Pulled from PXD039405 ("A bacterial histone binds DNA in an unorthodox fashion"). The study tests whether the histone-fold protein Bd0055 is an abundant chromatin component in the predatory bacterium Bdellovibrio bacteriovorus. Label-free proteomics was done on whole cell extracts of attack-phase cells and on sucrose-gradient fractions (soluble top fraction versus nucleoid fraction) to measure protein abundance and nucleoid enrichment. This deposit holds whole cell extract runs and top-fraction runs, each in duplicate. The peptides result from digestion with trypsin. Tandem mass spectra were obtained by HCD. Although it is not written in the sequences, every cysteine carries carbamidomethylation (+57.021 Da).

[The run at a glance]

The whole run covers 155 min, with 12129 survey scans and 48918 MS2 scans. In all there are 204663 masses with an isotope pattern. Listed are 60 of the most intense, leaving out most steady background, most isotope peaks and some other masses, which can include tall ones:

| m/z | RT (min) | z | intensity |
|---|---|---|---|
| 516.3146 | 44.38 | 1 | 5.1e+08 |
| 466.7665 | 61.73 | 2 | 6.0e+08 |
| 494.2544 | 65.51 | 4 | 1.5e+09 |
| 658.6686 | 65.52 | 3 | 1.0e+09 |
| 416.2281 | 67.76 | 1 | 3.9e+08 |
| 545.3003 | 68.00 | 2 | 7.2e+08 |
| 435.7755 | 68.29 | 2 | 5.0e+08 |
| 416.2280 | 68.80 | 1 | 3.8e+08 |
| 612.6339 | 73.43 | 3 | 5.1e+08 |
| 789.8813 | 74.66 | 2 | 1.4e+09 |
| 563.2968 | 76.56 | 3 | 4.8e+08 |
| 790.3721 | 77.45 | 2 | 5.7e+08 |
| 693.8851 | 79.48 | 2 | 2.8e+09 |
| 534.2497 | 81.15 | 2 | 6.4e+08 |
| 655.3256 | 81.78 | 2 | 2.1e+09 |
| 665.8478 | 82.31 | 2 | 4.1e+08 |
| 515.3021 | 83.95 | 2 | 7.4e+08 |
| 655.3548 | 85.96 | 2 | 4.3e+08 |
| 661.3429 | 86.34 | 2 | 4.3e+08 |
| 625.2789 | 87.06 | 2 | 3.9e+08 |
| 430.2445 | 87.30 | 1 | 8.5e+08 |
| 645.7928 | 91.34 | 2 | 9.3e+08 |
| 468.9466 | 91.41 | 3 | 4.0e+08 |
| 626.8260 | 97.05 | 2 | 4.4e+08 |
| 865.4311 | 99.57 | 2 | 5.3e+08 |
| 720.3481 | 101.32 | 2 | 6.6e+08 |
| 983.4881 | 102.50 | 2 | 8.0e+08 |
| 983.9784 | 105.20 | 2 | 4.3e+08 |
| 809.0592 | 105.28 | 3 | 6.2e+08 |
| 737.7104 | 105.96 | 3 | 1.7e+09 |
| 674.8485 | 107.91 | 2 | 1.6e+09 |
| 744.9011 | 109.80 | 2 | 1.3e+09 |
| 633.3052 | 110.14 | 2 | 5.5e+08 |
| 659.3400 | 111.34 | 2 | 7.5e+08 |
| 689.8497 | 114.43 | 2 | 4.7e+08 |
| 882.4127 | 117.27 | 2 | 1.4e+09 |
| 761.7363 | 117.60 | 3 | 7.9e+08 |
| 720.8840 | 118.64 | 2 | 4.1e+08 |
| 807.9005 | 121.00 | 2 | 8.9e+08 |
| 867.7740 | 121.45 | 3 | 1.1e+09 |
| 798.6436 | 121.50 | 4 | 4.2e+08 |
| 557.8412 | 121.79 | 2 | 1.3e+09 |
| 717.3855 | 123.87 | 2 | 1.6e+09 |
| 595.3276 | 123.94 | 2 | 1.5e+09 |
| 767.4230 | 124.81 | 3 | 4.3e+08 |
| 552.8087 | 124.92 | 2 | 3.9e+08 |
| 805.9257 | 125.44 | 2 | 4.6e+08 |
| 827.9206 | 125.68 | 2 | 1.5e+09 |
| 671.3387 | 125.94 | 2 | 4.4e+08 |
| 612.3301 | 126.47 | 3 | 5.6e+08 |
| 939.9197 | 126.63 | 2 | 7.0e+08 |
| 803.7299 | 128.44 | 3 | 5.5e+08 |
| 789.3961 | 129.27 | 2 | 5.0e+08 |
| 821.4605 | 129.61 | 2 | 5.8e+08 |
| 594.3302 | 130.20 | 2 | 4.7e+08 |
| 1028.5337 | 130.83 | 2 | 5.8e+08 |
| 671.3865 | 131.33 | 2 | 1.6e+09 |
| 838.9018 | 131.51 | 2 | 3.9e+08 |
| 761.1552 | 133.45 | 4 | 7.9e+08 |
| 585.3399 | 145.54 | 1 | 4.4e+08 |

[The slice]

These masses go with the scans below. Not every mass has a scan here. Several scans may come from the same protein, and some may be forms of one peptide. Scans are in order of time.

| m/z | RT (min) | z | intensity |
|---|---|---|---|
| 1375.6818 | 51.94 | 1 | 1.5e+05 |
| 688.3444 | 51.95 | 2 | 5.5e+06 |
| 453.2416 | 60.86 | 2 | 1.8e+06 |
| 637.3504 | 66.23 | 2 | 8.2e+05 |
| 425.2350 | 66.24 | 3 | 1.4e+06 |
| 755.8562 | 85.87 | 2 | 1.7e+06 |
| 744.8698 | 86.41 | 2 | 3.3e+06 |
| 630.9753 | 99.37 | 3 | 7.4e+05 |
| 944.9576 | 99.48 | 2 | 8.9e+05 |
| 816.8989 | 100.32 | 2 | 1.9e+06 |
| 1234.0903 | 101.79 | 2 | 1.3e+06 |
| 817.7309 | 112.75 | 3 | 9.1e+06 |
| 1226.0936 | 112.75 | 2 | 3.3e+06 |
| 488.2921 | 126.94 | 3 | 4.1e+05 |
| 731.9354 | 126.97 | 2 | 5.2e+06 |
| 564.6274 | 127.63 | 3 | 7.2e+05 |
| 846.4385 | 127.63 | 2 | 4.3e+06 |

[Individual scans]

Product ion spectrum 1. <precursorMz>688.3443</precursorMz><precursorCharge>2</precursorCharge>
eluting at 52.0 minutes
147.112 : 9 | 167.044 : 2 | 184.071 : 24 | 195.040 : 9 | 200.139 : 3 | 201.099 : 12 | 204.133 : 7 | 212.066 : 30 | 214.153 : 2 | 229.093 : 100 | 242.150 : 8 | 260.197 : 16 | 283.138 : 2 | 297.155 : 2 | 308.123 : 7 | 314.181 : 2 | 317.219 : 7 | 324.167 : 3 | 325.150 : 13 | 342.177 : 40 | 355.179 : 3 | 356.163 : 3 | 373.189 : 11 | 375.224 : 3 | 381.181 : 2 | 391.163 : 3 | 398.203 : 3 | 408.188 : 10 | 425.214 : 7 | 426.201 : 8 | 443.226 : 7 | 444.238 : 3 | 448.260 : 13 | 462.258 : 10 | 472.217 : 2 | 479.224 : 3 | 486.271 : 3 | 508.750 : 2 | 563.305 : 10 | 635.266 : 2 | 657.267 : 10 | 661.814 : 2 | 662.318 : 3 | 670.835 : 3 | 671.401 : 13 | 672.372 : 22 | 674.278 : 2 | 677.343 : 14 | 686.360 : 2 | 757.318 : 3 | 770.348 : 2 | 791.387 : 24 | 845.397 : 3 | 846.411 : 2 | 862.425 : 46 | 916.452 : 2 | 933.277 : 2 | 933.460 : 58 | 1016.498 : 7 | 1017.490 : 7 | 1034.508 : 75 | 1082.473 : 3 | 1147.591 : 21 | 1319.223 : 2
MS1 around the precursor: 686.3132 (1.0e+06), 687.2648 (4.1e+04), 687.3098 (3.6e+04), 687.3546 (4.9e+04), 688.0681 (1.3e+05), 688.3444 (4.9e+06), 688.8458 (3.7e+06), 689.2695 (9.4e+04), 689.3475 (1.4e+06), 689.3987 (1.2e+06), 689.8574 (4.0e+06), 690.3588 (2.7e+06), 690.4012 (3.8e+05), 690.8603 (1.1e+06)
Call: NNLTAANNTSDLK
Estimated probability: 99%
Close rivals: none
Peak assignments:
147.112 : 9 "y1" | 167.044 : 2 "n/a" | 184.071 : 24 "n/a" | 195.040 : 9 "n/a" | 200.139 : 3 "n/a" | 201.099 : 12 "a2" | 204.133 : 7 "n/a" | 212.066 : 30 "b2-NH3" | 214.153 : 2 "n/a" | 229.093 : 100 "b2" | 242.150 : 8 "n/a" | 260.197 : 16 "y2" | 283.138 : 2 "n/a" | 297.155 : 2 "n/a" | 308.123 : 7 "n/a" | 314.181 : 2 "a3" | 317.219 : 7 "n/a" | 324.167 : 3 "b3-H2O" | 325.150 : 13 "b3-NH3" | 342.177 : 40 "b3" | 355.179 : 3 "n/a" | 356.163 : 3 "n/a" | 373.189 : 11 "n/a" | 375.224 : 3 "y3" | 381.181 : 2 "n/a" | 391.163 : 3 "n/a" | 398.203 : 3 "n/a" | 408.188 : 10 "n/a" | 425.214 : 7 "b4-H2O" | 426.201 : 8 "b4-NH3" | 443.226 : 7 "b4" | 444.238 : 3 "y4-H2O" | 448.260 : 13 "n/a" | 462.258 : 10 "y4" | 472.217 : 2 "n/a" | 479.224 : 3 "n/a" | 486.271 : 3 "n/a" | 508.750 : 2 "y10-H2O(2+)" | 563.305 : 10 "y5" | 635.266 : 2 "n/a" | 657.267 : 10 "n/a" | 661.814 : 2 "n/a" | 662.318 : 3 "n/a" | 670.835 : 3 "n/a" | 671.401 : 13 "n/a" | 672.372 : 22 "n/a" | 674.278 : 2 "n/a" | 677.343 : 14 "y6" | 686.360 : 2 "n/a" | 757.318 : 3 "n/a" | 770.348 : 2 "n/a" | 791.387 : 24 "y7" | 845.397 : 3 "y8-NH3" | 846.411 : 2 "n/a" | 862.425 : 46 "y8" | 916.452 : 2 "n/a" | 933.277 : 2 "n/a" | 933.460 : 58 "y9" | 1016.498 : 7 "y10-H2O" | 1017.490 : 7 "y10-NH3" | 1034.508 : 75 "y10" | 1082.473 : 3 "n/a" | 1147.591 : 21 "y11" | 1319.223 : 2 "n/a"

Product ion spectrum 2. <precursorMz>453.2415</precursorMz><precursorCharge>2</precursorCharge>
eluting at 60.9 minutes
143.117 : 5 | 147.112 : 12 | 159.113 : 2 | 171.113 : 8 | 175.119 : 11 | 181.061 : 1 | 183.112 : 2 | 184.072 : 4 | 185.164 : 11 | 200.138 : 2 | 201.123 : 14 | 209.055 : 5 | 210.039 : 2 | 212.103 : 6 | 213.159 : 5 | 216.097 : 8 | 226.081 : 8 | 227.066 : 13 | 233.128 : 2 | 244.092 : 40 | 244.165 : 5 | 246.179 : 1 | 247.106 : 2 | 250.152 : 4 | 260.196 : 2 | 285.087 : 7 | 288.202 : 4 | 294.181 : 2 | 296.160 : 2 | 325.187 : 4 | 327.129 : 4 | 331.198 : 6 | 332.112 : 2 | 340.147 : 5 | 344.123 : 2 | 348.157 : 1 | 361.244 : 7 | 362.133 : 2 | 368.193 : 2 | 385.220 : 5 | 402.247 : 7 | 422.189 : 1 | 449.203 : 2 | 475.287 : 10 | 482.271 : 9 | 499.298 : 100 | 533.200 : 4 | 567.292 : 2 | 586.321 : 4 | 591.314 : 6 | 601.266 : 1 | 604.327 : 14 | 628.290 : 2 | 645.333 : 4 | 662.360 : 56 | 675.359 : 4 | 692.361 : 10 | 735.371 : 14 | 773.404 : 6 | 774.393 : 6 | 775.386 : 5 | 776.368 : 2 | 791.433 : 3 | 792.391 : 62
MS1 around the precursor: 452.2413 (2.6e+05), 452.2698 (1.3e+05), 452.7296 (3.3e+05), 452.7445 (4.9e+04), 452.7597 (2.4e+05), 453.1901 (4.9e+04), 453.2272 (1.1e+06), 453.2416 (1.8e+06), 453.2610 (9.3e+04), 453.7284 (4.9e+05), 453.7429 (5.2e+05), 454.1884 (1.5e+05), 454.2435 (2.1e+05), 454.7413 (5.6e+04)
Call: LGMENTLK
Estimated probability: 99%
Close rivals: none
Peak assignments:
143.117 : 5 "a2" | 147.112 : 12 "y1" | 159.113 : 2 "n/a" | 171.113 : 8 "b2" | 175.119 : 11 "n/a" | 181.061 : 1 "n/a" | 183.112 : 2 "n/a" | 184.072 : 4 "n/a" | 185.164 : 11 "n/a" | 200.138 : 2 "n/a" | 201.123 : 14 "n/a" | 209.055 : 5 "n/a" | 210.039 : 2 "n/a" | 212.103 : 6 "n/a" | 213.159 : 5 "n/a" | 216.097 : 8 "n/a" | 226.081 : 8 "n/a" | 227.066 : 13 "n/a" | 233.128 : 2 "n/a" | 244.092 : 40 "n/a" | 244.165 : 5 "n/a" | 246.179 : 1 "n/a" | 247.106 : 2 "n/a" | 250.152 : 4 "n/a" | 260.196 : 2 "y2" | 285.087 : 7 "n/a" | 288.202 : 4 "n/a" | 294.181 : 2 "n/a" | 296.160 : 2 "n/a" | 325.187 : 4 "n/a" | 327.129 : 4 "n/a" | 331.198 : 6 "n/a" | 332.112 : 2 "n/a" | 340.147 : 5 "n/a" | 344.123 : 2 "n/a" | 348.157 : 1 "n/a" | 361.244 : 7 "y3" | 362.133 : 2 "n/a" | 368.193 : 2 "y6(2+)" | 385.220 : 5 "n/a" | 402.247 : 7 "n/a" | 422.189 : 1 "n/a" | 449.203 : 2 "n/a" | 475.287 : 10 "y4" | 482.271 : 9 "n/a" | 499.298 : 100 "n/a" | 533.200 : 4 "n/a" | 567.292 : 2 "n/a" | 586.321 : 4 "y5-H2O" | 591.314 : 6 "n/a" | 601.266 : 1 "n/a" | 604.327 : 14 "y5" | 628.290 : 2 "n/a" | 645.333 : 4 "n/a" | 662.360 : 56 "n/a" | 675.359 : 4 "n/a" | 692.361 : 10 "n/a" | 735.371 : 14 "y6" | 773.404 : 6 "n/a" | 774.393 : 6 "n/a" | 775.386 : 5 "n/a" | 776.368 : 2 "n/a" | 791.433 : 3 "n/a" | 792.391 : 62 "y7"
Likely co-fragmented peptide: LVTPYSPK, charge 2, m/z 452.76; its peaks: b2 213.159, y2 244.165, y3 331.198, y5 591.314, y6 692.361, y7 791.433

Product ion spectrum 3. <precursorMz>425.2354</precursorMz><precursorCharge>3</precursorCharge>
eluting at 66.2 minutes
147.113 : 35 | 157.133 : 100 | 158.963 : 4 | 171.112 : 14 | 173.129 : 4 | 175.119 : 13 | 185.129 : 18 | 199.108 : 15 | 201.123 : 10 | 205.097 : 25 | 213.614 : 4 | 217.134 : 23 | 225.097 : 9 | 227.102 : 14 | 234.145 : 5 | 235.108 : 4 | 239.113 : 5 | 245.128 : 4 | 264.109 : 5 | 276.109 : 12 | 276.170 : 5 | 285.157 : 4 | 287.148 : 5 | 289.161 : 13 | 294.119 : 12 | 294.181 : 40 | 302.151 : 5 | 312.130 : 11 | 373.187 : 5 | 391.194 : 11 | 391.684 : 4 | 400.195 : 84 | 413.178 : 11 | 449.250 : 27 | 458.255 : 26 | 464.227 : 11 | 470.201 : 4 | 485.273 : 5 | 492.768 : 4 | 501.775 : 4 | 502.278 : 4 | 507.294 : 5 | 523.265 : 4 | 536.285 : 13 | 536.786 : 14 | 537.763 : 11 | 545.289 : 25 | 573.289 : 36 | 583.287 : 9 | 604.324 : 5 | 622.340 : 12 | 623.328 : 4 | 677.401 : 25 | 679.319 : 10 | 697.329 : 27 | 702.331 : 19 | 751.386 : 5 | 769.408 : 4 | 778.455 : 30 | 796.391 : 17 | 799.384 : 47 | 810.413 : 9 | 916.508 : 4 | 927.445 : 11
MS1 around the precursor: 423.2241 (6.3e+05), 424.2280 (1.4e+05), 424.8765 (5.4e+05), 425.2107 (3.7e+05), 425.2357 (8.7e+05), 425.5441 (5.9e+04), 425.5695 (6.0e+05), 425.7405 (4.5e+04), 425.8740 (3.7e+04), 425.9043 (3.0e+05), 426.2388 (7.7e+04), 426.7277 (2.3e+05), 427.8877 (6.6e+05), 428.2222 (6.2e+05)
Call: ALSSHTGINVFK
Estimated probability: 99%
Close rivals: none
Peak assignments:
147.113 : 35 "y1" | 157.133 : 100 "a2" | 158.963 : 4 "n/a" | 171.112 : 14 "n/a" | 173.129 : 4 "n/a" | 175.119 : 13 "n/a" | 185.129 : 18 "b2" | 199.108 : 15 "n/a" | 201.123 : 10 "n/a" | 205.097 : 25 "n/a" | 213.614 : 4 "n/a" | 217.134 : 23 "n/a" | 225.097 : 9 "n/a" | 227.102 : 14 "n/a" | 234.145 : 5 "n/a" | 235.108 : 4 "n/a" | 239.113 : 5 "n/a" | 245.128 : 4 "n/a" | 264.109 : 5 "n/a" | 276.109 : 12 "n/a" | 276.170 : 5 "y2-H2O" | 285.157 : 4 "internal-GIN" | 287.148 : 5 "n/a" | 289.161 : 13 "n/a" | 294.119 : 12 "internal-SSH-H2O" | 294.181 : 40 "y2" | 302.151 : 5 "n/a" | 312.130 : 11 "internal-SSH" | 373.187 : 5 "n/a" | 391.194 : 11 "n/a" | 391.684 : 4 "n/a" | 400.195 : 84 "n/a" | 413.178 : 11 "internal-SSHT" | 449.250 : 27 "y8-H2O(2+)" | 458.255 : 26 "y8(2+)" | 464.227 : 11 "n/a" | 470.201 : 4 "n/a" | 485.273 : 5 "n/a" | 492.768 : 4 "y9-H2O(2+)" | 501.775 : 4 "y9(2+)" | 502.278 : 4 "y9(2+) M+1" | 507.294 : 5 "y4" | 523.265 : 4 "n/a" | 536.285 : 13 "y10-H2O(2+)" | 536.786 : 14 "y10-H2O(2+) M+1" | 537.763 : 11 "n/a" | 545.289 : 25 "y10(2+)" | 573.289 : 36 "n/a" | 583.287 : 9 "n/a" | 604.324 : 5 "n/a" | 622.340 : 12 "n/a" | 623.328 : 4 "n/a" | 677.401 : 25 "y6" | 679.319 : 10 "n/a" | 697.329 : 27 "n/a" | 702.331 : 19 "n/a" | 751.386 : 5 "n/a" | 769.408 : 4 "n/a" | 778.455 : 30 "y7" | 796.391 : 17 "n/a" | 799.384 : 47 "n/a" | 810.413 : 9 "n/a" | 916.508 : 4 "n/a" | 927.445 : 11 "n/a"
Likely co-fragmented peptide: TPFGAPEFHNR, charge 3, m/z 424.88; its peaks: y1 175.119, b2 199.108, y2 289.161, y4 573.289, y5 702.331, y6 799.384, y8 927.445

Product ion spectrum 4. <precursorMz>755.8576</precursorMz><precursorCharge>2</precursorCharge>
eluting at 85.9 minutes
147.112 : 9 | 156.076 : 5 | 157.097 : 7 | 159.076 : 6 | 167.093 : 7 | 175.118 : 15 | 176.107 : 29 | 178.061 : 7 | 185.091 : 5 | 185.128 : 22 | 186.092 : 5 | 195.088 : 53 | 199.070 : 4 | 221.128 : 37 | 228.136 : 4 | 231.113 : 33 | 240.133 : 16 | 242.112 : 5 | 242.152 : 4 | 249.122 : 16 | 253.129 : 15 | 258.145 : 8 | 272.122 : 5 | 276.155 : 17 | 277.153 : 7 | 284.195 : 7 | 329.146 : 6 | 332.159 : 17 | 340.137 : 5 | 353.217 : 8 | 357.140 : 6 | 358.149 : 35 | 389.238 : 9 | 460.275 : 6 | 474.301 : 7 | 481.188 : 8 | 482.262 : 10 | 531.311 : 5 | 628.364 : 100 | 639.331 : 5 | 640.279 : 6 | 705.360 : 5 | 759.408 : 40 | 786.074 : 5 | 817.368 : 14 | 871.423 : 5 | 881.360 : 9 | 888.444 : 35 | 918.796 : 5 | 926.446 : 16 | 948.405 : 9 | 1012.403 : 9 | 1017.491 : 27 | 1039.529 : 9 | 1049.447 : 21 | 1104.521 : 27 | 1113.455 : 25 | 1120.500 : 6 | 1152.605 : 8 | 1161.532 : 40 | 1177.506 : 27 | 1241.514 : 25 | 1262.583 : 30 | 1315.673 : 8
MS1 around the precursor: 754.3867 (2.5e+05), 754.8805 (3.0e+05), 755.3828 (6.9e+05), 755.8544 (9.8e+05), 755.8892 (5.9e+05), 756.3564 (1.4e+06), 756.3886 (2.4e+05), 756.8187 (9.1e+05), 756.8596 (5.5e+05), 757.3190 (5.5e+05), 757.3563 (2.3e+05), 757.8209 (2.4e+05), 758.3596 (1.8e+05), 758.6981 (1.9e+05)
Call: FTTGSEEMPAALEK
Estimated probability: 99%
Close rivals: none
Peak assignments:
147.112 : 9 "y1" | 156.076 : 5 "n/a" | 157.097 : 7 "n/a" | 159.076 : 6 "internal-TG" | 167.093 : 7 "n/a" | 175.118 : 15 "n/a" | 176.107 : 29 "n/a" | 178.061 : 7 "n/a" | 185.091 : 5 "n/a" | 185.128 : 22 "internal-AL" | 186.092 : 5 "n/a" | 195.088 : 53 "n/a" | 199.070 : 4 "n/a" | 221.128 : 37 "a2" | 228.136 : 4 "n/a" | 231.113 : 33 "b2-H2O" | 240.133 : 16 "internal-PAA" | 242.112 : 5 "n/a" | 242.152 : 4 "n/a" | 249.122 : 16 "b2" | 253.129 : 15 "n/a" | 258.145 : 8 "y2-H2O" | 272.122 : 5 "n/a" | 276.155 : 17 "y2" | 277.153 : 7 "n/a" | 284.195 : 7 "n/a" | 329.146 : 6 "n/a" | 332.159 : 17 "b3-H2O" | 340.137 : 5 "n/a" | 353.217 : 8 "internal-PAAL" | 357.140 : 6 "n/a" | 358.149 : 35 "n/a" | 389.238 : 9 "y3" | 460.275 : 6 "y4" | 474.301 : 7 "n/a" | 481.188 : 8 "n/a" | 482.262 : 10 "internal-PAALE" | 531.311 : 5 "y5" | 628.364 : 100 "y6" | 639.331 : 5 "n/a" | 640.279 : 6 "n/a" | 705.360 : 5 "n/a" | 759.408 : 40 "y7" | 786.074 : 5 "n/a" | 817.368 : 14 "n/a" | 871.423 : 5 "y8-NH3" | 881.360 : 9 "n/a" | 888.444 : 35 "y8" | 918.796 : 5 "n/a" | 926.446 : 16 "n/a" | 948.405 : 9 "n/a" | 1012.403 : 9 "n/a" | 1017.491 : 27 "y9" | 1039.529 : 9 "n/a" | 1049.447 : 21 "n/a" | 1104.521 : 27 "y10" | 1113.455 : 25 "n/a" | 1120.500 : 6 "n/a" | 1152.605 : 8 "n/a" | 1161.532 : 40 "y11" | 1177.506 : 27 "n/a" | 1241.514 : 25 "n/a" | 1262.583 : 30 "y12" | 1315.673 : 8 "n/a"
Likely co-fragmented peptide: GHYLLSAEYDTLK, charge 2, m/z 755.38; its peaks: b2 195.088, b3 358.149, y5 639.331, y8 926.446, y9 1039.529, y10 1152.605, y11 1315.673

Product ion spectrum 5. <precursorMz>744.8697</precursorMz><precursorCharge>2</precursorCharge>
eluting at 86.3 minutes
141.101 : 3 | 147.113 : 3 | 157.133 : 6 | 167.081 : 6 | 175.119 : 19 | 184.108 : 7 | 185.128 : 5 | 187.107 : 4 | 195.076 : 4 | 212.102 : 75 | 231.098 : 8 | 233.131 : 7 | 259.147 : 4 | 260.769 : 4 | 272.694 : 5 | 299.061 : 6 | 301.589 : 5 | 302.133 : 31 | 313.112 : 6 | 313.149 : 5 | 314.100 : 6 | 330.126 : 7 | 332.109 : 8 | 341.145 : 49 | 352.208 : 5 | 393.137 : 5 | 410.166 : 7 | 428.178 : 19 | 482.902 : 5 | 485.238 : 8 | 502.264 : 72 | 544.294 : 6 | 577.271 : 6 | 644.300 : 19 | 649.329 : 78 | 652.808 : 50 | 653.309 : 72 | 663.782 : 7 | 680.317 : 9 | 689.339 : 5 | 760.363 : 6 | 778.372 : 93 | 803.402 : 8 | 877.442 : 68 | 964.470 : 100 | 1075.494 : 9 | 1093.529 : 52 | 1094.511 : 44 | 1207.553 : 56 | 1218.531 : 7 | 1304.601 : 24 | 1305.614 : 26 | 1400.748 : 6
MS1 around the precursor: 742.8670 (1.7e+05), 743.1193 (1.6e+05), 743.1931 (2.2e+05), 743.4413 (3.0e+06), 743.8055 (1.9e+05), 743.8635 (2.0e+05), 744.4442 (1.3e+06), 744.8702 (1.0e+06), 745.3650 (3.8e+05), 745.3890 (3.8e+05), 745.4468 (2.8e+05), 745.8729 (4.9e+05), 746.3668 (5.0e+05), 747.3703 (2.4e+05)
Call: LAPNESVEFPTER
Estimated probability: 99%
Close rivals: none
Peak assignments:
141.101 : 3 "n/a" | 147.113 : 3 "n/a" | 157.133 : 6 "a2" | 167.081 : 6 "n/a" | 175.119 : 19 "y1" | 184.108 : 7 "internal-PN-CO" | 185.128 : 5 "b2" | 187.107 : 4 "internal-SV" | 195.076 : 4 "n/a" | 212.102 : 75 "internal-PN" | 231.098 : 8 "internal-TE" | 233.131 : 7 "n/a" | 259.147 : 4 "n/a" | 260.769 : 4 "n/a" | 272.694 : 5 "n/a" | 299.061 : 6 "n/a" | 301.589 : 5 "n/a" | 302.133 : 31 "n/a" | 313.112 : 6 "n/a" | 313.149 : 5 "n/a" | 314.100 : 6 "n/a" | 330.126 : 7 "n/a" | 332.109 : 8 "n/a" | 341.145 : 49 "internal-PNE" | 352.208 : 5 "n/a" | 393.137 : 5 "n/a" | 410.166 : 7 "n/a" | 428.178 : 19 "internal-PNES" | 482.902 : 5 "n/a" | 485.238 : 8 "y4-NH3" | 502.264 : 72 "y4" | 544.294 : 6 "n/a" | 577.271 : 6 "n/a" | 644.300 : 19 "y11-NH3(2+)" | 649.329 : 78 "y5" | 652.808 : 50 "y11(2+)" | 653.309 : 72 "y11(2+) M+1" | 663.782 : 7 "n/a" | 680.317 : 9 "n/a" | 689.339 : 5 "n/a" | 760.363 : 6 "y6-H2O" | 778.372 : 93 "y6" | 803.402 : 8 "n/a" | 877.442 : 68 "y7" | 964.470 : 100 "y8" | 1075.494 : 9 "y9-H2O" | 1093.529 : 52 "n/a" | 1094.511 : 44 "n/a" | 1207.553 : 56 "y10" | 1218.531 : 7 "n/a" | 1304.601 : 24 "y11" | 1305.614 : 26 "y11 M+1" | 1400.748 : 6 "n/a"

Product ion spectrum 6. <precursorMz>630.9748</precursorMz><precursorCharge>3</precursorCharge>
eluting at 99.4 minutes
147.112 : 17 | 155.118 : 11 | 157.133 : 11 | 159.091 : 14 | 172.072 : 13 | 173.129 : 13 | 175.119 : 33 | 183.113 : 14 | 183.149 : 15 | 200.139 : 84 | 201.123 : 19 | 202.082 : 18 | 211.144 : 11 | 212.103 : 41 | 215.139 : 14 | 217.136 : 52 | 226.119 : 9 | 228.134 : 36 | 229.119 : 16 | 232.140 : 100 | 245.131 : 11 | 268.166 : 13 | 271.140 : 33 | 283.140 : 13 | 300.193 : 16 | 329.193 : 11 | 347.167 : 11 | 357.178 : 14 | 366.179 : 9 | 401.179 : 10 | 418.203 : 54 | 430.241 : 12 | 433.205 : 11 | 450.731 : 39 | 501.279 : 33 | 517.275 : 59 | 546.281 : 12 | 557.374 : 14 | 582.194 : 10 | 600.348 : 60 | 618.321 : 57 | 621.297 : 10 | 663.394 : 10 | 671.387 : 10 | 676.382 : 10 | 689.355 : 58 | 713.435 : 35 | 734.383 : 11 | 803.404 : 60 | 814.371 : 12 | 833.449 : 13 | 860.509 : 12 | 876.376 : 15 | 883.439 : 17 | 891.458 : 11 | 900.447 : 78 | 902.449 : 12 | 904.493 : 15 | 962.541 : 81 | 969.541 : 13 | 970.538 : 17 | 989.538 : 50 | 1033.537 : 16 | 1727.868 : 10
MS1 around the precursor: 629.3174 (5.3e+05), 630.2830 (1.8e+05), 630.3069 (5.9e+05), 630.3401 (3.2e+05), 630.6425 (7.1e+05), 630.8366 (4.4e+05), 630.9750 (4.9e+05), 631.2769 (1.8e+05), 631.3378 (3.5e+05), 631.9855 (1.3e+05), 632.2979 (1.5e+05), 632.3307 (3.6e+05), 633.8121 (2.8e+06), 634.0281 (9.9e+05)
Call: MLSNVESDLPNATVADGR via the M+2 peak
Estimated probability: 99%
Close rivals: none
Peak assignments:
147.112 : 17 "n/a" | 155.118 : 11 "n/a" | 157.133 : 11 "n/a" | 159.091 : 14 "n/a" | 172.072 : 13 "n/a" | 173.129 : 13 "internal-LS-CO" | 175.119 : 33 "y1" | 183.113 : 14 "internal-LS-H2O" | 183.149 : 15 "internal-LP-CO" | 200.139 : 84 "n/a" | 201.123 : 19 "internal-LS" | 202.082 : 18 "internal-SN" | 211.144 : 11 "internal-LP" | 212.103 : 41 "internal-PN" | 215.139 : 14 "n/a" | 217.136 : 52 "a2" | 226.119 : 9 "n/a" | 228.134 : 36 "n/a" | 229.119 : 16 "internal-VE" | 232.140 : 100 "y2" | 245.131 : 11 "b2" | 268.166 : 13 "n/a" | 271.140 : 33 "n/a" | 283.140 : 13 "internal-PNA" | 300.193 : 16 "n/a" | 329.193 : 11 "n/a" | 347.167 : 11 "y3" | 357.178 : 14 "n/a" | 366.179 : 9 "n/a" | 401.179 : 10 "y4-NH3" | 418.203 : 54 "y4" | 430.241 : 12 "n/a" | 433.205 : 11 "n/a" | 450.731 : 39 "y9(2+)" | 501.279 : 33 "n/a" | 517.275 : 59 "y5" | 546.281 : 12 "n/a" | 557.374 : 14 "n/a" | 582.194 : 10 "n/a" | 600.348 : 60 "n/a" | 618.321 : 57 "y6" | 621.297 : 10 "n/a" | 663.394 : 10 "n/a" | 671.387 : 10 "n/a" | 676.382 : 10 "n/a" | 689.355 : 58 "y7" | 713.435 : 35 "n/a" | 734.383 : 11 "n/a" | 803.404 : 60 "y8" | 814.371 : 12 "y16-NH3(2+)" | 833.449 : 13 "n/a" | 860.509 : 12 "n/a" | 876.376 : 15 "b8" | 883.439 : 17 "y9-NH3" | 891.458 : 11 "n/a" | 900.447 : 78 "y9" | 902.449 : 12 "n/a" | 904.493 : 15 "n/a" | 962.541 : 81 "n/a" | 969.541 : 13 "n/a" | 970.538 : 17 "n/a" | 989.538 : 50 "n/a" | 1033.537 : 16 "n/a" | 1727.868 : 10 "n/a"

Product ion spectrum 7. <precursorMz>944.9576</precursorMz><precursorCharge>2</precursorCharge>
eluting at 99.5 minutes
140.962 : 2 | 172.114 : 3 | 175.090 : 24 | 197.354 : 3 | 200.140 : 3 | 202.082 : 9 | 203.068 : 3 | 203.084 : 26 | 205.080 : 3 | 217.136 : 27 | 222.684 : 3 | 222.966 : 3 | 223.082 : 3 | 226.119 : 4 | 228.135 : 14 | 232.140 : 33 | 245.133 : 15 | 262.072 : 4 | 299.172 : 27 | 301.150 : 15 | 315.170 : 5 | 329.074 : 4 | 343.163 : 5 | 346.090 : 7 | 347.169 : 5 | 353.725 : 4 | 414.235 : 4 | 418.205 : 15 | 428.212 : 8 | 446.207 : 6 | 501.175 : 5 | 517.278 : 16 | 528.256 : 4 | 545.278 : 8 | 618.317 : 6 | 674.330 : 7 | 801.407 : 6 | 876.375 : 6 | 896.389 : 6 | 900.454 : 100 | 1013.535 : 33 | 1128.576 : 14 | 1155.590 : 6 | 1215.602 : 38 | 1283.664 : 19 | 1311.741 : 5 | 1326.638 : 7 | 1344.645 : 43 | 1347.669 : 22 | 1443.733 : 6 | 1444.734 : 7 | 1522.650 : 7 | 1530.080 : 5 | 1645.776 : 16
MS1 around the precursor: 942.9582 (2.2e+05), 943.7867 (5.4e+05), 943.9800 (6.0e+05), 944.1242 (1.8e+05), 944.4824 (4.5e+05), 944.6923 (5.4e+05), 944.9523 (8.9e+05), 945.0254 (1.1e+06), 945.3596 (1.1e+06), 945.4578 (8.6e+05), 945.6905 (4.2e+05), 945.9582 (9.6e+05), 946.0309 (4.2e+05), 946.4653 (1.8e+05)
Call: MLSNVESDLPNATVADGR
Estimated probability: 99%
Close rivals: none
Peak assignments:
140.962 : 2 "n/a" | 172.114 : 3 "n/a" | 175.090 : 24 "n/a" | 197.354 : 3 "n/a" | 200.140 : 3 "n/a" | 202.082 : 9 "internal-SN" | 203.068 : 3 "internal-SD" | 203.084 : 26 "n/a" | 205.080 : 3 "n/a" | 217.136 : 27 "a2" | 222.684 : 3 "n/a" | 222.966 : 3 "n/a" | 223.082 : 3 "n/a" | 226.119 : 4 "n/a" | 228.135 : 14 "n/a" | 232.140 : 33 "y2" | 245.133 : 15 "b2" | 262.072 : 4 "n/a" | 299.172 : 27 "n/a" | 301.150 : 15 "internal-SNV" | 315.170 : 5 "internal-LSN" | 329.074 : 4 "n/a" | 343.163 : 5 "internal-NVE" | 346.090 : 7 "n/a" | 347.169 : 5 "y3" | 353.725 : 4 "n/a" | 414.235 : 4 "internal-LSNV" | 418.205 : 15 "y4" | 428.212 : 8 "n/a" | 446.207 : 6 "b4" | 501.175 : 5 "n/a" | 517.278 : 16 "y5" | 528.256 : 4 "b5-NH3" | 545.278 : 8 "b5" | 618.317 : 6 "y6" | 674.330 : 7 "b6" | 801.407 : 6 "n/a" | 876.375 : 6 "b8" | 896.389 : 6 "n/a" | 900.454 : 100 "y9" | 1013.535 : 33 "y10" | 1128.576 : 14 "y11" | 1155.590 : 6 "n/a" | 1215.602 : 38 "y12" | 1283.664 : 19 "n/a" | 1311.741 : 5 "n/a" | 1326.638 : 7 "y13-H2O" | 1344.645 : 43 "y13" | 1347.669 : 22 "n/a" | 1443.733 : 6 "y14" | 1444.734 : 7 "y14 M+1" | 1522.650 : 7 "n/a" | 1530.080 : 5 "n/a" | 1645.776 : 16 "n/a"

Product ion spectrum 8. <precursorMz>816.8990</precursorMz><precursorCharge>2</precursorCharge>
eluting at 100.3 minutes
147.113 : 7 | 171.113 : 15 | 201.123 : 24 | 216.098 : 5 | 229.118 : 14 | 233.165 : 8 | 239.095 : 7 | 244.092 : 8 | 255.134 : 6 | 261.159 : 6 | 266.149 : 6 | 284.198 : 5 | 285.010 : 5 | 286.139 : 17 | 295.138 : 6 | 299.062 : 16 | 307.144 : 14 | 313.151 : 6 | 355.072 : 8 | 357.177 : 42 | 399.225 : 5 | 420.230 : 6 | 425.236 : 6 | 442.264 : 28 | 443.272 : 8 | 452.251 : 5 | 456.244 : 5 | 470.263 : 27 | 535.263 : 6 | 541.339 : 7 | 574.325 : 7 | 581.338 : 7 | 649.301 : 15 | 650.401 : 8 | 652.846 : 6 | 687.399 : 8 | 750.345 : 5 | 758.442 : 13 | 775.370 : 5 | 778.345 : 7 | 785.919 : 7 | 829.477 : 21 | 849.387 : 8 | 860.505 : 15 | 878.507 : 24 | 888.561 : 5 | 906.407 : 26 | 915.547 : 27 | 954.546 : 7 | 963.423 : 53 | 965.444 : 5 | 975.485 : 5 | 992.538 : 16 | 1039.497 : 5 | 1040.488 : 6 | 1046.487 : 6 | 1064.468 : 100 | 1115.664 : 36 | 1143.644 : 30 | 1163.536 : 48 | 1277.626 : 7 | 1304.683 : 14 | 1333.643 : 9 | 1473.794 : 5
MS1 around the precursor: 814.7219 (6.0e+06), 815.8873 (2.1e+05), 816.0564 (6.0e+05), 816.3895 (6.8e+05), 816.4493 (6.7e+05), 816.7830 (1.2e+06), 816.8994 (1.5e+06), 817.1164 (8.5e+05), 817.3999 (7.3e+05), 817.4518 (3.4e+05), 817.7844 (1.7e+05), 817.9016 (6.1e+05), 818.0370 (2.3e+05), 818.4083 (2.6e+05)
Call: ADLGLVTGGAENDLCK
Estimated probability: 99%
Close rivals: none
Peak assignments:
147.113 : 7 "y1" | 171.113 : 15 "internal-LG" | 201.123 : 24 "internal-VT" | 216.098 : 5 "internal-TGG" | 229.118 : 14 "n/a" | 233.165 : 8 "n/a" | 239.095 : 7 "n/a" | 244.092 : 8 "internal-EN" | 255.134 : 6 "n/a" | 261.159 : 6 "n/a" | 266.149 : 6 "n/a" | 284.198 : 5 "internal-LGL" | 285.010 : 5 "n/a" | 286.139 : 17 "internal-DLG" | 295.138 : 6 "n/a" | 299.062 : 16 "n/a" | 307.144 : 14 "y2" | 313.151 : 6 "n/a" | 355.072 : 8 "n/a" | 357.177 : 42 "b4" | 399.225 : 5 "internal-DLGL" | 420.230 : 6 "y3" | 425.236 : 6 "n/a" | 442.264 : 28 "n/a" | 443.272 : 8 "n/a" | 452.251 : 5 "b5-H2O" | 456.244 : 5 "n/a" | 470.263 : 27 "b5" | 535.263 : 6 "y4" | 541.339 : 7 "n/a" | 574.325 : 7 "n/a" | 581.338 : 7 "n/a" | 649.301 : 15 "y5" | 650.401 : 8 "n/a" | 652.846 : 6 "n/a" | 687.399 : 8 "n/a" | 750.345 : 5 "n/a" | 758.442 : 13 "n/a" | 775.370 : 5 "n/a" | 778.345 : 7 "y6" | 785.919 : 7 "n/a" | 829.477 : 21 "n/a" | 849.387 : 8 "y7" | 860.505 : 15 "n/a" | 878.507 : 24 "n/a" | 888.561 : 5 "n/a" | 906.407 : 26 "y8" | 915.547 : 27 "n/a" | 954.546 : 7 "n/a" | 963.423 : 53 "y9" | 965.444 : 5 "n/a" | 975.485 : 5 "n/a" | 992.538 : 16 "n/a" | 1039.497 : 5 "n/a" | 1040.488 : 6 "n/a" | 1046.487 : 6 "n/a" | 1064.468 : 100 "y10" | 1115.664 : 36 "n/a" | 1143.644 : 30 "n/a" | 1163.536 : 48 "y11" | 1277.626 : 7 "n/a" | 1304.683 : 14 "n/a" | 1333.643 : 9 "y13" | 1473.794 : 5 "n/a"
Likely co-fragmented peptide: VEPVRPVTPPAPSQYAALNEAIK, charge 3, m/z 816.45; its peaks: b2 229.118, y5 574.325, y7 758.442, y8 829.477, b8 878.507, y9 992.538, y12 1304.683

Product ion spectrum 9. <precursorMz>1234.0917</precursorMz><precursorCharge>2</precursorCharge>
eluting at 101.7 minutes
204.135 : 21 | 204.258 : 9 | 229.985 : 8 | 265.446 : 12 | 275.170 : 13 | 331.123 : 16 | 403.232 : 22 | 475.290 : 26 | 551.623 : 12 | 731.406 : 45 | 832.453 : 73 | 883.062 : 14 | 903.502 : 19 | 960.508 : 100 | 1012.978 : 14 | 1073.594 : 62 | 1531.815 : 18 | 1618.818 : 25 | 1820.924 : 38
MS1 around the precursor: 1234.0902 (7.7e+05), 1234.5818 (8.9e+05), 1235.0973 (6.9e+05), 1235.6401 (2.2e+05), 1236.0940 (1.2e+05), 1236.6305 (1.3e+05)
Call: SDGALGM[Oxidation]GGSSGSNSLLGATGAQSLAGK
Estimated probability: 90%
Close rivals: none
Peak assignments:
204.135 : 21 "y2" | 204.258 : 9 "n/a" | 229.985 : 8 "n/a" | 265.446 : 12 "n/a" | 275.170 : 13 "y3" | 331.123 : 16 "b4" | 403.232 : 22 "n/a" | 475.290 : 26 "y5" | 551.623 : 12 "n/a" | 731.406 : 45 "y8" | 832.453 : 73 "y9" | 883.062 : 14 "n/a" | 903.502 : 19 "y10" | 960.508 : 100 "y11" | 1012.978 : 14 "n/a" | 1073.594 : 62 "y12" | 1531.815 : 18 "y17" | 1618.818 : 25 "y18" | 1820.924 : 38 "n/a"

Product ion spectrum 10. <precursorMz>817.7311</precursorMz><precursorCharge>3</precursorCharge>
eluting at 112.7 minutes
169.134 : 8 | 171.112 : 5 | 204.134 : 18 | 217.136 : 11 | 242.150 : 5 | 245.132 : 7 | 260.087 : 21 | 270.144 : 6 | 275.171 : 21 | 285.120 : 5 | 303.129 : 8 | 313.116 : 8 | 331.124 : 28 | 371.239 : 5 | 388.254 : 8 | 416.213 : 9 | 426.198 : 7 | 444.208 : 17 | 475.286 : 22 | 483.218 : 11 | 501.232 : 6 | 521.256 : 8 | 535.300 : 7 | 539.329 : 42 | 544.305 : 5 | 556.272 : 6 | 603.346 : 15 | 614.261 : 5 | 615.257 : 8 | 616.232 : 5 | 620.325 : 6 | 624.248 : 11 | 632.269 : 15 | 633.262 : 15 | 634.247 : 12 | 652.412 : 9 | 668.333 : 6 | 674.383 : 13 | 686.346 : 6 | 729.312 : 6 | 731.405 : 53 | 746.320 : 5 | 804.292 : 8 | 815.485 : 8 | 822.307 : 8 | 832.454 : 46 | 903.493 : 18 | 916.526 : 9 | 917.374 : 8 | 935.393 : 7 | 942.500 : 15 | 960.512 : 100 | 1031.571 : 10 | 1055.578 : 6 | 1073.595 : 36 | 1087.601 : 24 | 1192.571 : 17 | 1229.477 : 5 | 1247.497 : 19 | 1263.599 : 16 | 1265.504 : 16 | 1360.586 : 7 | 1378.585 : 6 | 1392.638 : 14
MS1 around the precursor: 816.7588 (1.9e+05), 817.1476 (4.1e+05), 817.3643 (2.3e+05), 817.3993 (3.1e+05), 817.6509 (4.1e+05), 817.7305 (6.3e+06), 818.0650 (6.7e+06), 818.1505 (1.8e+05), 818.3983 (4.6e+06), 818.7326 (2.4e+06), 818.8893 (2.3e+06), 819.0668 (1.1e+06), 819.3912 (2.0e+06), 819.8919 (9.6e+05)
Compared with scan 9, this peptide measures about 16.00 Da lighter. Shared peaks include scan 9's y2, y3, y5, y8, y9, y10, y11 and y12.
Call: SDGALGMGGSSGSNSLLGATGAQSLAGK
Estimated probability: 99%
Close rivals: none
Peak assignments:
169.134 : 8 "n/a" | 171.112 : 5 "internal-LG" | 204.134 : 18 "y2" | 217.136 : 11 "n/a" | 242.150 : 5 "internal-GAL" | 245.132 : 7 "n/a" | 260.087 : 21 "b3" | 270.144 : 6 "n/a" | 275.171 : 21 "y3" | 285.120 : 5 "n/a" | 303.129 : 8 "a4" | 313.116 : 8 "b4-H2O" | 331.124 : 28 "b4" | 371.239 : 5 "n/a" | 388.254 : 8 "y4" | 416.213 : 9 "a5" | 426.198 : 7 "b5-H2O" | 444.208 : 17 "b5" | 475.286 : 22 "y5" | 483.218 : 11 "b6-H2O" | 501.232 : 6 "b6" | 521.256 : 8 "n/a" | 535.300 : 7 "n/a" | 539.329 : 42 "n/a" | 544.305 : 5 "n/a" | 556.272 : 6 "n/a" | 603.346 : 15 "y6" | 614.261 : 5 "b7-H2O" | 615.257 : 8 "n/a" | 616.232 : 5 "n/a" | 620.325 : 6 "n/a" | 624.248 : 11 "n/a" | 632.269 : 15 "b7" | 633.262 : 15 "n/a" | 634.247 : 12 "n/a" | 652.412 : 9 "n/a" | 668.333 : 6 "n/a" | 674.383 : 13 "y7" | 686.346 : 6 "n/a" | 729.312 : 6 "n/a" | 731.405 : 53 "y8" | 746.320 : 5 "b9" | 804.292 : 8 "n/a" | 815.485 : 8 "n/a" | 822.307 : 8 "n/a" | 832.454 : 46 "y9" | 903.493 : 18 "y10" | 916.526 : 9 "n/a" | 917.374 : 8 "n/a" | 935.393 : 7 "n/a" | 942.500 : 15 "y11-H2O" | 960.512 : 100 "y11" | 1031.571 : 10 "n/a" | 1055.578 : 6 "y12-H2O" | 1073.595 : 36 "y12" | 1087.601 : 24 "n/a" | 1192.571 : 17 "n/a" | 1229.477 : 5 "n/a" | 1247.497 : 19 "b15-H2O" | 1263.599 : 16 "n/a" | 1265.504 : 16 "b15" | 1360.586 : 7 "b16-H2O" | 1378.585 : 6 "b16" | 1392.638 : 14 "n/a"

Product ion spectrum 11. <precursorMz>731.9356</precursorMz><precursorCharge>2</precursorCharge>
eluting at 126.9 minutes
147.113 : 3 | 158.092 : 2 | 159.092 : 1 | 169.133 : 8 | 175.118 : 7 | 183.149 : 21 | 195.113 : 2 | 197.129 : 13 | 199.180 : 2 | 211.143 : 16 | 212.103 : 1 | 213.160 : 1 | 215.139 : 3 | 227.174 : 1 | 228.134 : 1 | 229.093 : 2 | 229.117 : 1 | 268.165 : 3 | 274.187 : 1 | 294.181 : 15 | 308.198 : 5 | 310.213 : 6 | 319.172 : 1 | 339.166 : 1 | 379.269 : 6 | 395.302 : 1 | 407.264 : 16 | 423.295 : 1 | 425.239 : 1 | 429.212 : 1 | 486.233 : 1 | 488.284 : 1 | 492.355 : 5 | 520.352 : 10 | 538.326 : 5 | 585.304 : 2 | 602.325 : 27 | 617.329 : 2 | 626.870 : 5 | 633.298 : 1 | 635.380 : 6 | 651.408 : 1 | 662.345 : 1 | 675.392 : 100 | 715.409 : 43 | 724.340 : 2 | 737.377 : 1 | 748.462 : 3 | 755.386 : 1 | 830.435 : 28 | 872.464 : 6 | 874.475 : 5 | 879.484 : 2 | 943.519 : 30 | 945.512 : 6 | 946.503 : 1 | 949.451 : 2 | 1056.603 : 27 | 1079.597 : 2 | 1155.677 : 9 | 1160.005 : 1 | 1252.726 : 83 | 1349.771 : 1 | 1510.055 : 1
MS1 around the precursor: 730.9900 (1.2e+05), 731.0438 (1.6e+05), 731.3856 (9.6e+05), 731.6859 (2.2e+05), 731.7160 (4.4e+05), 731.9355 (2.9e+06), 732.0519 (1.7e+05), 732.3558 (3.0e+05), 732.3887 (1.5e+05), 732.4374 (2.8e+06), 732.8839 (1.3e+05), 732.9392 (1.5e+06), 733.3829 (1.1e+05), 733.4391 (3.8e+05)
Call: IPPVLIDLPSVSGR
Estimated probability: 99%
Close rivals: none
Peak assignments:
147.113 : 3 "n/a" | 158.092 : 2 "y1-NH3" | 159.092 : 1 "n/a" | 169.133 : 8 "internal-PV-CO" | 175.118 : 7 "y1" | 183.149 : 21 "a2" | 195.113 : 2 "internal-PP" | 197.129 : 13 "internal-PV" | 199.180 : 2 "internal-LI-CO" | 211.143 : 16 "b2" | 212.103 : 1 "n/a" | 213.160 : 1 "internal-VL" | 215.139 : 3 "n/a" | 227.174 : 1 "internal-LI" | 228.134 : 1 "n/a" | 229.093 : 2 "n/a" | 229.117 : 1 "internal-ID" | 268.165 : 3 "n/a" | 274.187 : 1 "n/a" | 294.181 : 15 "internal-PPV" | 308.198 : 5 "b3" | 310.213 : 6 "internal-PVL" | 319.172 : 1 "y3" | 339.166 : 1 "n/a" | 379.269 : 6 "a4" | 395.302 : 1 "n/a" | 407.264 : 16 "b4" | 423.295 : 1 "internal-PVLI" | 425.239 : 1 "n/a" | 429.212 : 1 "n/a" | 486.233 : 1 "n/a" | 488.284 : 1 "n/a" | 492.355 : 5 "a5" | 520.352 : 10 "b5" | 538.326 : 5 "internal-PVLID" | 585.304 : 2 "y6-NH3" | 602.325 : 27 "y6" | 617.329 : 2 "n/a" | 626.870 : 5 "y12(2+)" | 633.298 : 1 "n/a" | 635.380 : 6 "internal-PPVLID" | 651.408 : 1 "internal-PVLIDL" | 662.345 : 1 "n/a" | 675.392 : 100 "y13(2+)" | 715.409 : 43 "y7" | 724.340 : 2 "n/a" | 737.377 : 1 "n/a" | 748.462 : 3 "b7" | 755.386 : 1 "n/a" | 830.435 : 28 "y8" | 872.464 : 6 "n/a" | 874.475 : 5 "n/a" | 879.484 : 2 "n/a" | 943.519 : 30 "y9" | 945.512 : 6 "n/a" | 946.503 : 1 "n/a" | 949.451 : 2 "n/a" | 1056.603 : 27 "y10" | 1079.597 : 2 "n/a" | 1155.677 : 9 "y11" | 1160.005 : 1 "n/a" | 1252.726 : 83 "y12" | 1349.771 : 1 "y13" | 1510.055 : 1 "n/a"

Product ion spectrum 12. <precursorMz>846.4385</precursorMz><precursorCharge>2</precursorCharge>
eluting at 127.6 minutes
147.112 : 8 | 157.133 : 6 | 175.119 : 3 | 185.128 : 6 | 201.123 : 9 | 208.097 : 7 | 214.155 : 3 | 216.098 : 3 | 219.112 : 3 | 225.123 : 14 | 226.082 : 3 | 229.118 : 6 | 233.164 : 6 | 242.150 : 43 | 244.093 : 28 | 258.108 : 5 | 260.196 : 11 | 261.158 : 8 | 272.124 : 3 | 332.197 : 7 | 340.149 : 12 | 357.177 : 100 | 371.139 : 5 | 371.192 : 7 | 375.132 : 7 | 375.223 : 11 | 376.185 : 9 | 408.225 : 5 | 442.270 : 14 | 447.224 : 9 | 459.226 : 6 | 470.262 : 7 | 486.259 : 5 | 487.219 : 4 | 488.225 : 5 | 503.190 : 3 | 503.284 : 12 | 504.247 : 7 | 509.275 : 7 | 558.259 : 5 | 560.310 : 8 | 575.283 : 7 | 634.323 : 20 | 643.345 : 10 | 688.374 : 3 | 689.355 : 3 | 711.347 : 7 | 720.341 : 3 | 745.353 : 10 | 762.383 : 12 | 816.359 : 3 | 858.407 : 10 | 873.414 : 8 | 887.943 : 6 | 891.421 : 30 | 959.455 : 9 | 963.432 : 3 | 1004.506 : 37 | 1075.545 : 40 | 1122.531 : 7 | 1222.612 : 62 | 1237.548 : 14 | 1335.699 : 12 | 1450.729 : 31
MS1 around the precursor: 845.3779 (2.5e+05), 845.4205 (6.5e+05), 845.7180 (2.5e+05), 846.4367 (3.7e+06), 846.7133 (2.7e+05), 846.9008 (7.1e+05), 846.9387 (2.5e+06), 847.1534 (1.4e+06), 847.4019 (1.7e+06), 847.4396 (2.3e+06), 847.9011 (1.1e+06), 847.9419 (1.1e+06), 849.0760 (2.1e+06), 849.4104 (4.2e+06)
Call: LQDIFALEQMQDLK
Estimated probability: 99%
Close rivals: none
Peak assignments:
147.112 : 8 "y1" | 157.133 : 6 "internal-AL-CO" | 175.119 : 3 "n/a" | 185.128 : 6 "internal-AL" | 201.123 : 9 "internal-DI-CO" | 208.097 : 7 "n/a" | 214.155 : 3 "a2" | 216.098 : 3 "internal-QD-CO" | 219.112 : 3 "internal-FA" | 225.123 : 14 "b2-NH3" | 226.082 : 3 "n/a" | 229.118 : 6 "internal-DI" | 233.164 : 6 "internal-IF-CO" | 242.150 : 43 "b2" | 244.093 : 28 "internal-QD" | 258.108 : 5 "internal-EQ" | 260.196 : 11 "y2" | 261.158 : 8 "internal-IF" | 272.124 : 3 "n/a" | 332.197 : 7 "internal-IFA" | 340.149 : 12 "b3-NH3" | 357.177 : 100 "b3" | 371.139 : 5 "n/a" | 371.192 : 7 "internal-LEQ" | 375.132 : 7 "internal-MQD" | 375.223 : 11 "y3" | 376.185 : 9 "internal-DIF" | 408.225 : 5 "n/a" | 442.270 : 14 "n/a" | 447.224 : 9 "internal-DIFA" | 459.226 : 6 "n/a" | 470.262 : 7 "b4" | 486.259 : 5 "y4-NH3" | 487.219 : 4 "n/a" | 488.225 : 5 "n/a" | 503.190 : 3 "internal-QMQD" | 503.284 : 12 "y4" | 504.247 : 7 "internal-QDIF" | 509.275 : 7 "n/a" | 558.259 : 5 "n/a" | 560.310 : 8 "n/a" | 575.283 : 7 "n/a" | 634.323 : 20 "y5" | 643.345 : 10 "n/a" | 688.374 : 3 "b6" | 689.355 : 3 "n/a" | 711.347 : 7 "n/a" | 720.341 : 3 "n/a" | 745.353 : 10 "y6-NH3" | 762.383 : 12 "y6" | 816.359 : 3 "n/a" | 858.407 : 10 "n/a" | 873.414 : 8 "y7-H2O" | 887.943 : 6 "n/a" | 891.421 : 30 "y7" | 959.455 : 9 "n/a" | 963.432 : 3 "n/a" | 1004.506 : 37 "y8" | 1075.545 : 40 "y9" | 1122.531 : 7 "n/a" | 1222.612 : 62 "y10" | 1237.548 : 14 "n/a" | 1335.699 : 12 "y11" | 1450.729 : 31 "y12"

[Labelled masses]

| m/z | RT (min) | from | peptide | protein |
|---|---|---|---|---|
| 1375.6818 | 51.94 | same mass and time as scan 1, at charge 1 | NNLTAANNTSDLK | Putative Flp pilus-assembly TadG-like N-terminal domain-containing protein (Q6MRD9) |
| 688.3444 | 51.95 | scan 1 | NNLTAANNTSDLK | Putative Flp pilus-assembly TadG-like N-terminal domain-containing protein (Q6MRD9) |
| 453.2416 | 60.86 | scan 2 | LGMENTLK | Putative Flp pilus-assembly TadG-like N-terminal domain-containing protein (Q6MRD9) |
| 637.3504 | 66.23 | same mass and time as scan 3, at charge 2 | ALSSHTGINVFK | Putative Flp pilus-assembly TadG-like N-terminal domain-containing protein (Q6MRD9) |
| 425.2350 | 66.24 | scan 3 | ALSSHTGINVFK | Putative Flp pilus-assembly TadG-like N-terminal domain-containing protein (Q6MRD9) |
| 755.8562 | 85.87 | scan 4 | FTTGSEEMPAALEK | yxbC |
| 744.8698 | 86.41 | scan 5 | LAPNESVEFPTER | yxbC |
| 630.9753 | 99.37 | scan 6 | MLSNVESDLPNATVADGR via the M+2 peak | Putative Flp pilus-assembly TadG-like N-terminal domain-containing protein (Q6MRD9) |
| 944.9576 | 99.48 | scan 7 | MLSNVESDLPNATVADGR | Putative Flp pilus-assembly TadG-like N-terminal domain-containing protein (Q6MRD9) |
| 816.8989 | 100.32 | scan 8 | ADLGLVTGGAENDLCK | yxbC |
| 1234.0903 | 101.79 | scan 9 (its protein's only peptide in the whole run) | SDGALGM[Oxidation]GGSSGSNSLLGATGAQSLAGK | secG (rests on one peptide) |
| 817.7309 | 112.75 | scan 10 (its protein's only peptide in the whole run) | SDGALGMGGSSGSNSLLGATGAQSLAGK | secG (rests on one peptide) |
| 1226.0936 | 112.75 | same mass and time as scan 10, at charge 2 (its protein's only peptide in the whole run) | SDGALGMGGSSGSNSLLGATGAQSLAGK | secG (rests on one peptide) |
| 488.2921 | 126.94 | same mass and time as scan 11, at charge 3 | IPPVLIDLPSVSGR | Putative Flp pilus-assembly TadG-like N-terminal domain-containing protein (Q6MRD9) |
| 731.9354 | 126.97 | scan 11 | IPPVLIDLPSVSGR | Putative Flp pilus-assembly TadG-like N-terminal domain-containing protein (Q6MRD9) |
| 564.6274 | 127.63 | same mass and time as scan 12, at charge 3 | LQDIFALEQMQDLK | yxbC |
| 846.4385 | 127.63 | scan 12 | LQDIFALEQMQDLK | yxbC |

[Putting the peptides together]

- Scans 1, 2, 3, 6, 7 and 11: 5 peptides of Putative Flp pilus-assembly TadG-like N-terminal domain-containing protein (Bd0148, Q6MRD9). These scans cover residues 152-177, 248-268 and 321-338 of its 739 residues.
- Scans 4, 5, 8 and 12: 4 peptides of JmjC domain-containing protein (yxbC, Q6MH74). These scans cover residues 37-50, 112-127 and 163-189 of its 308 residues.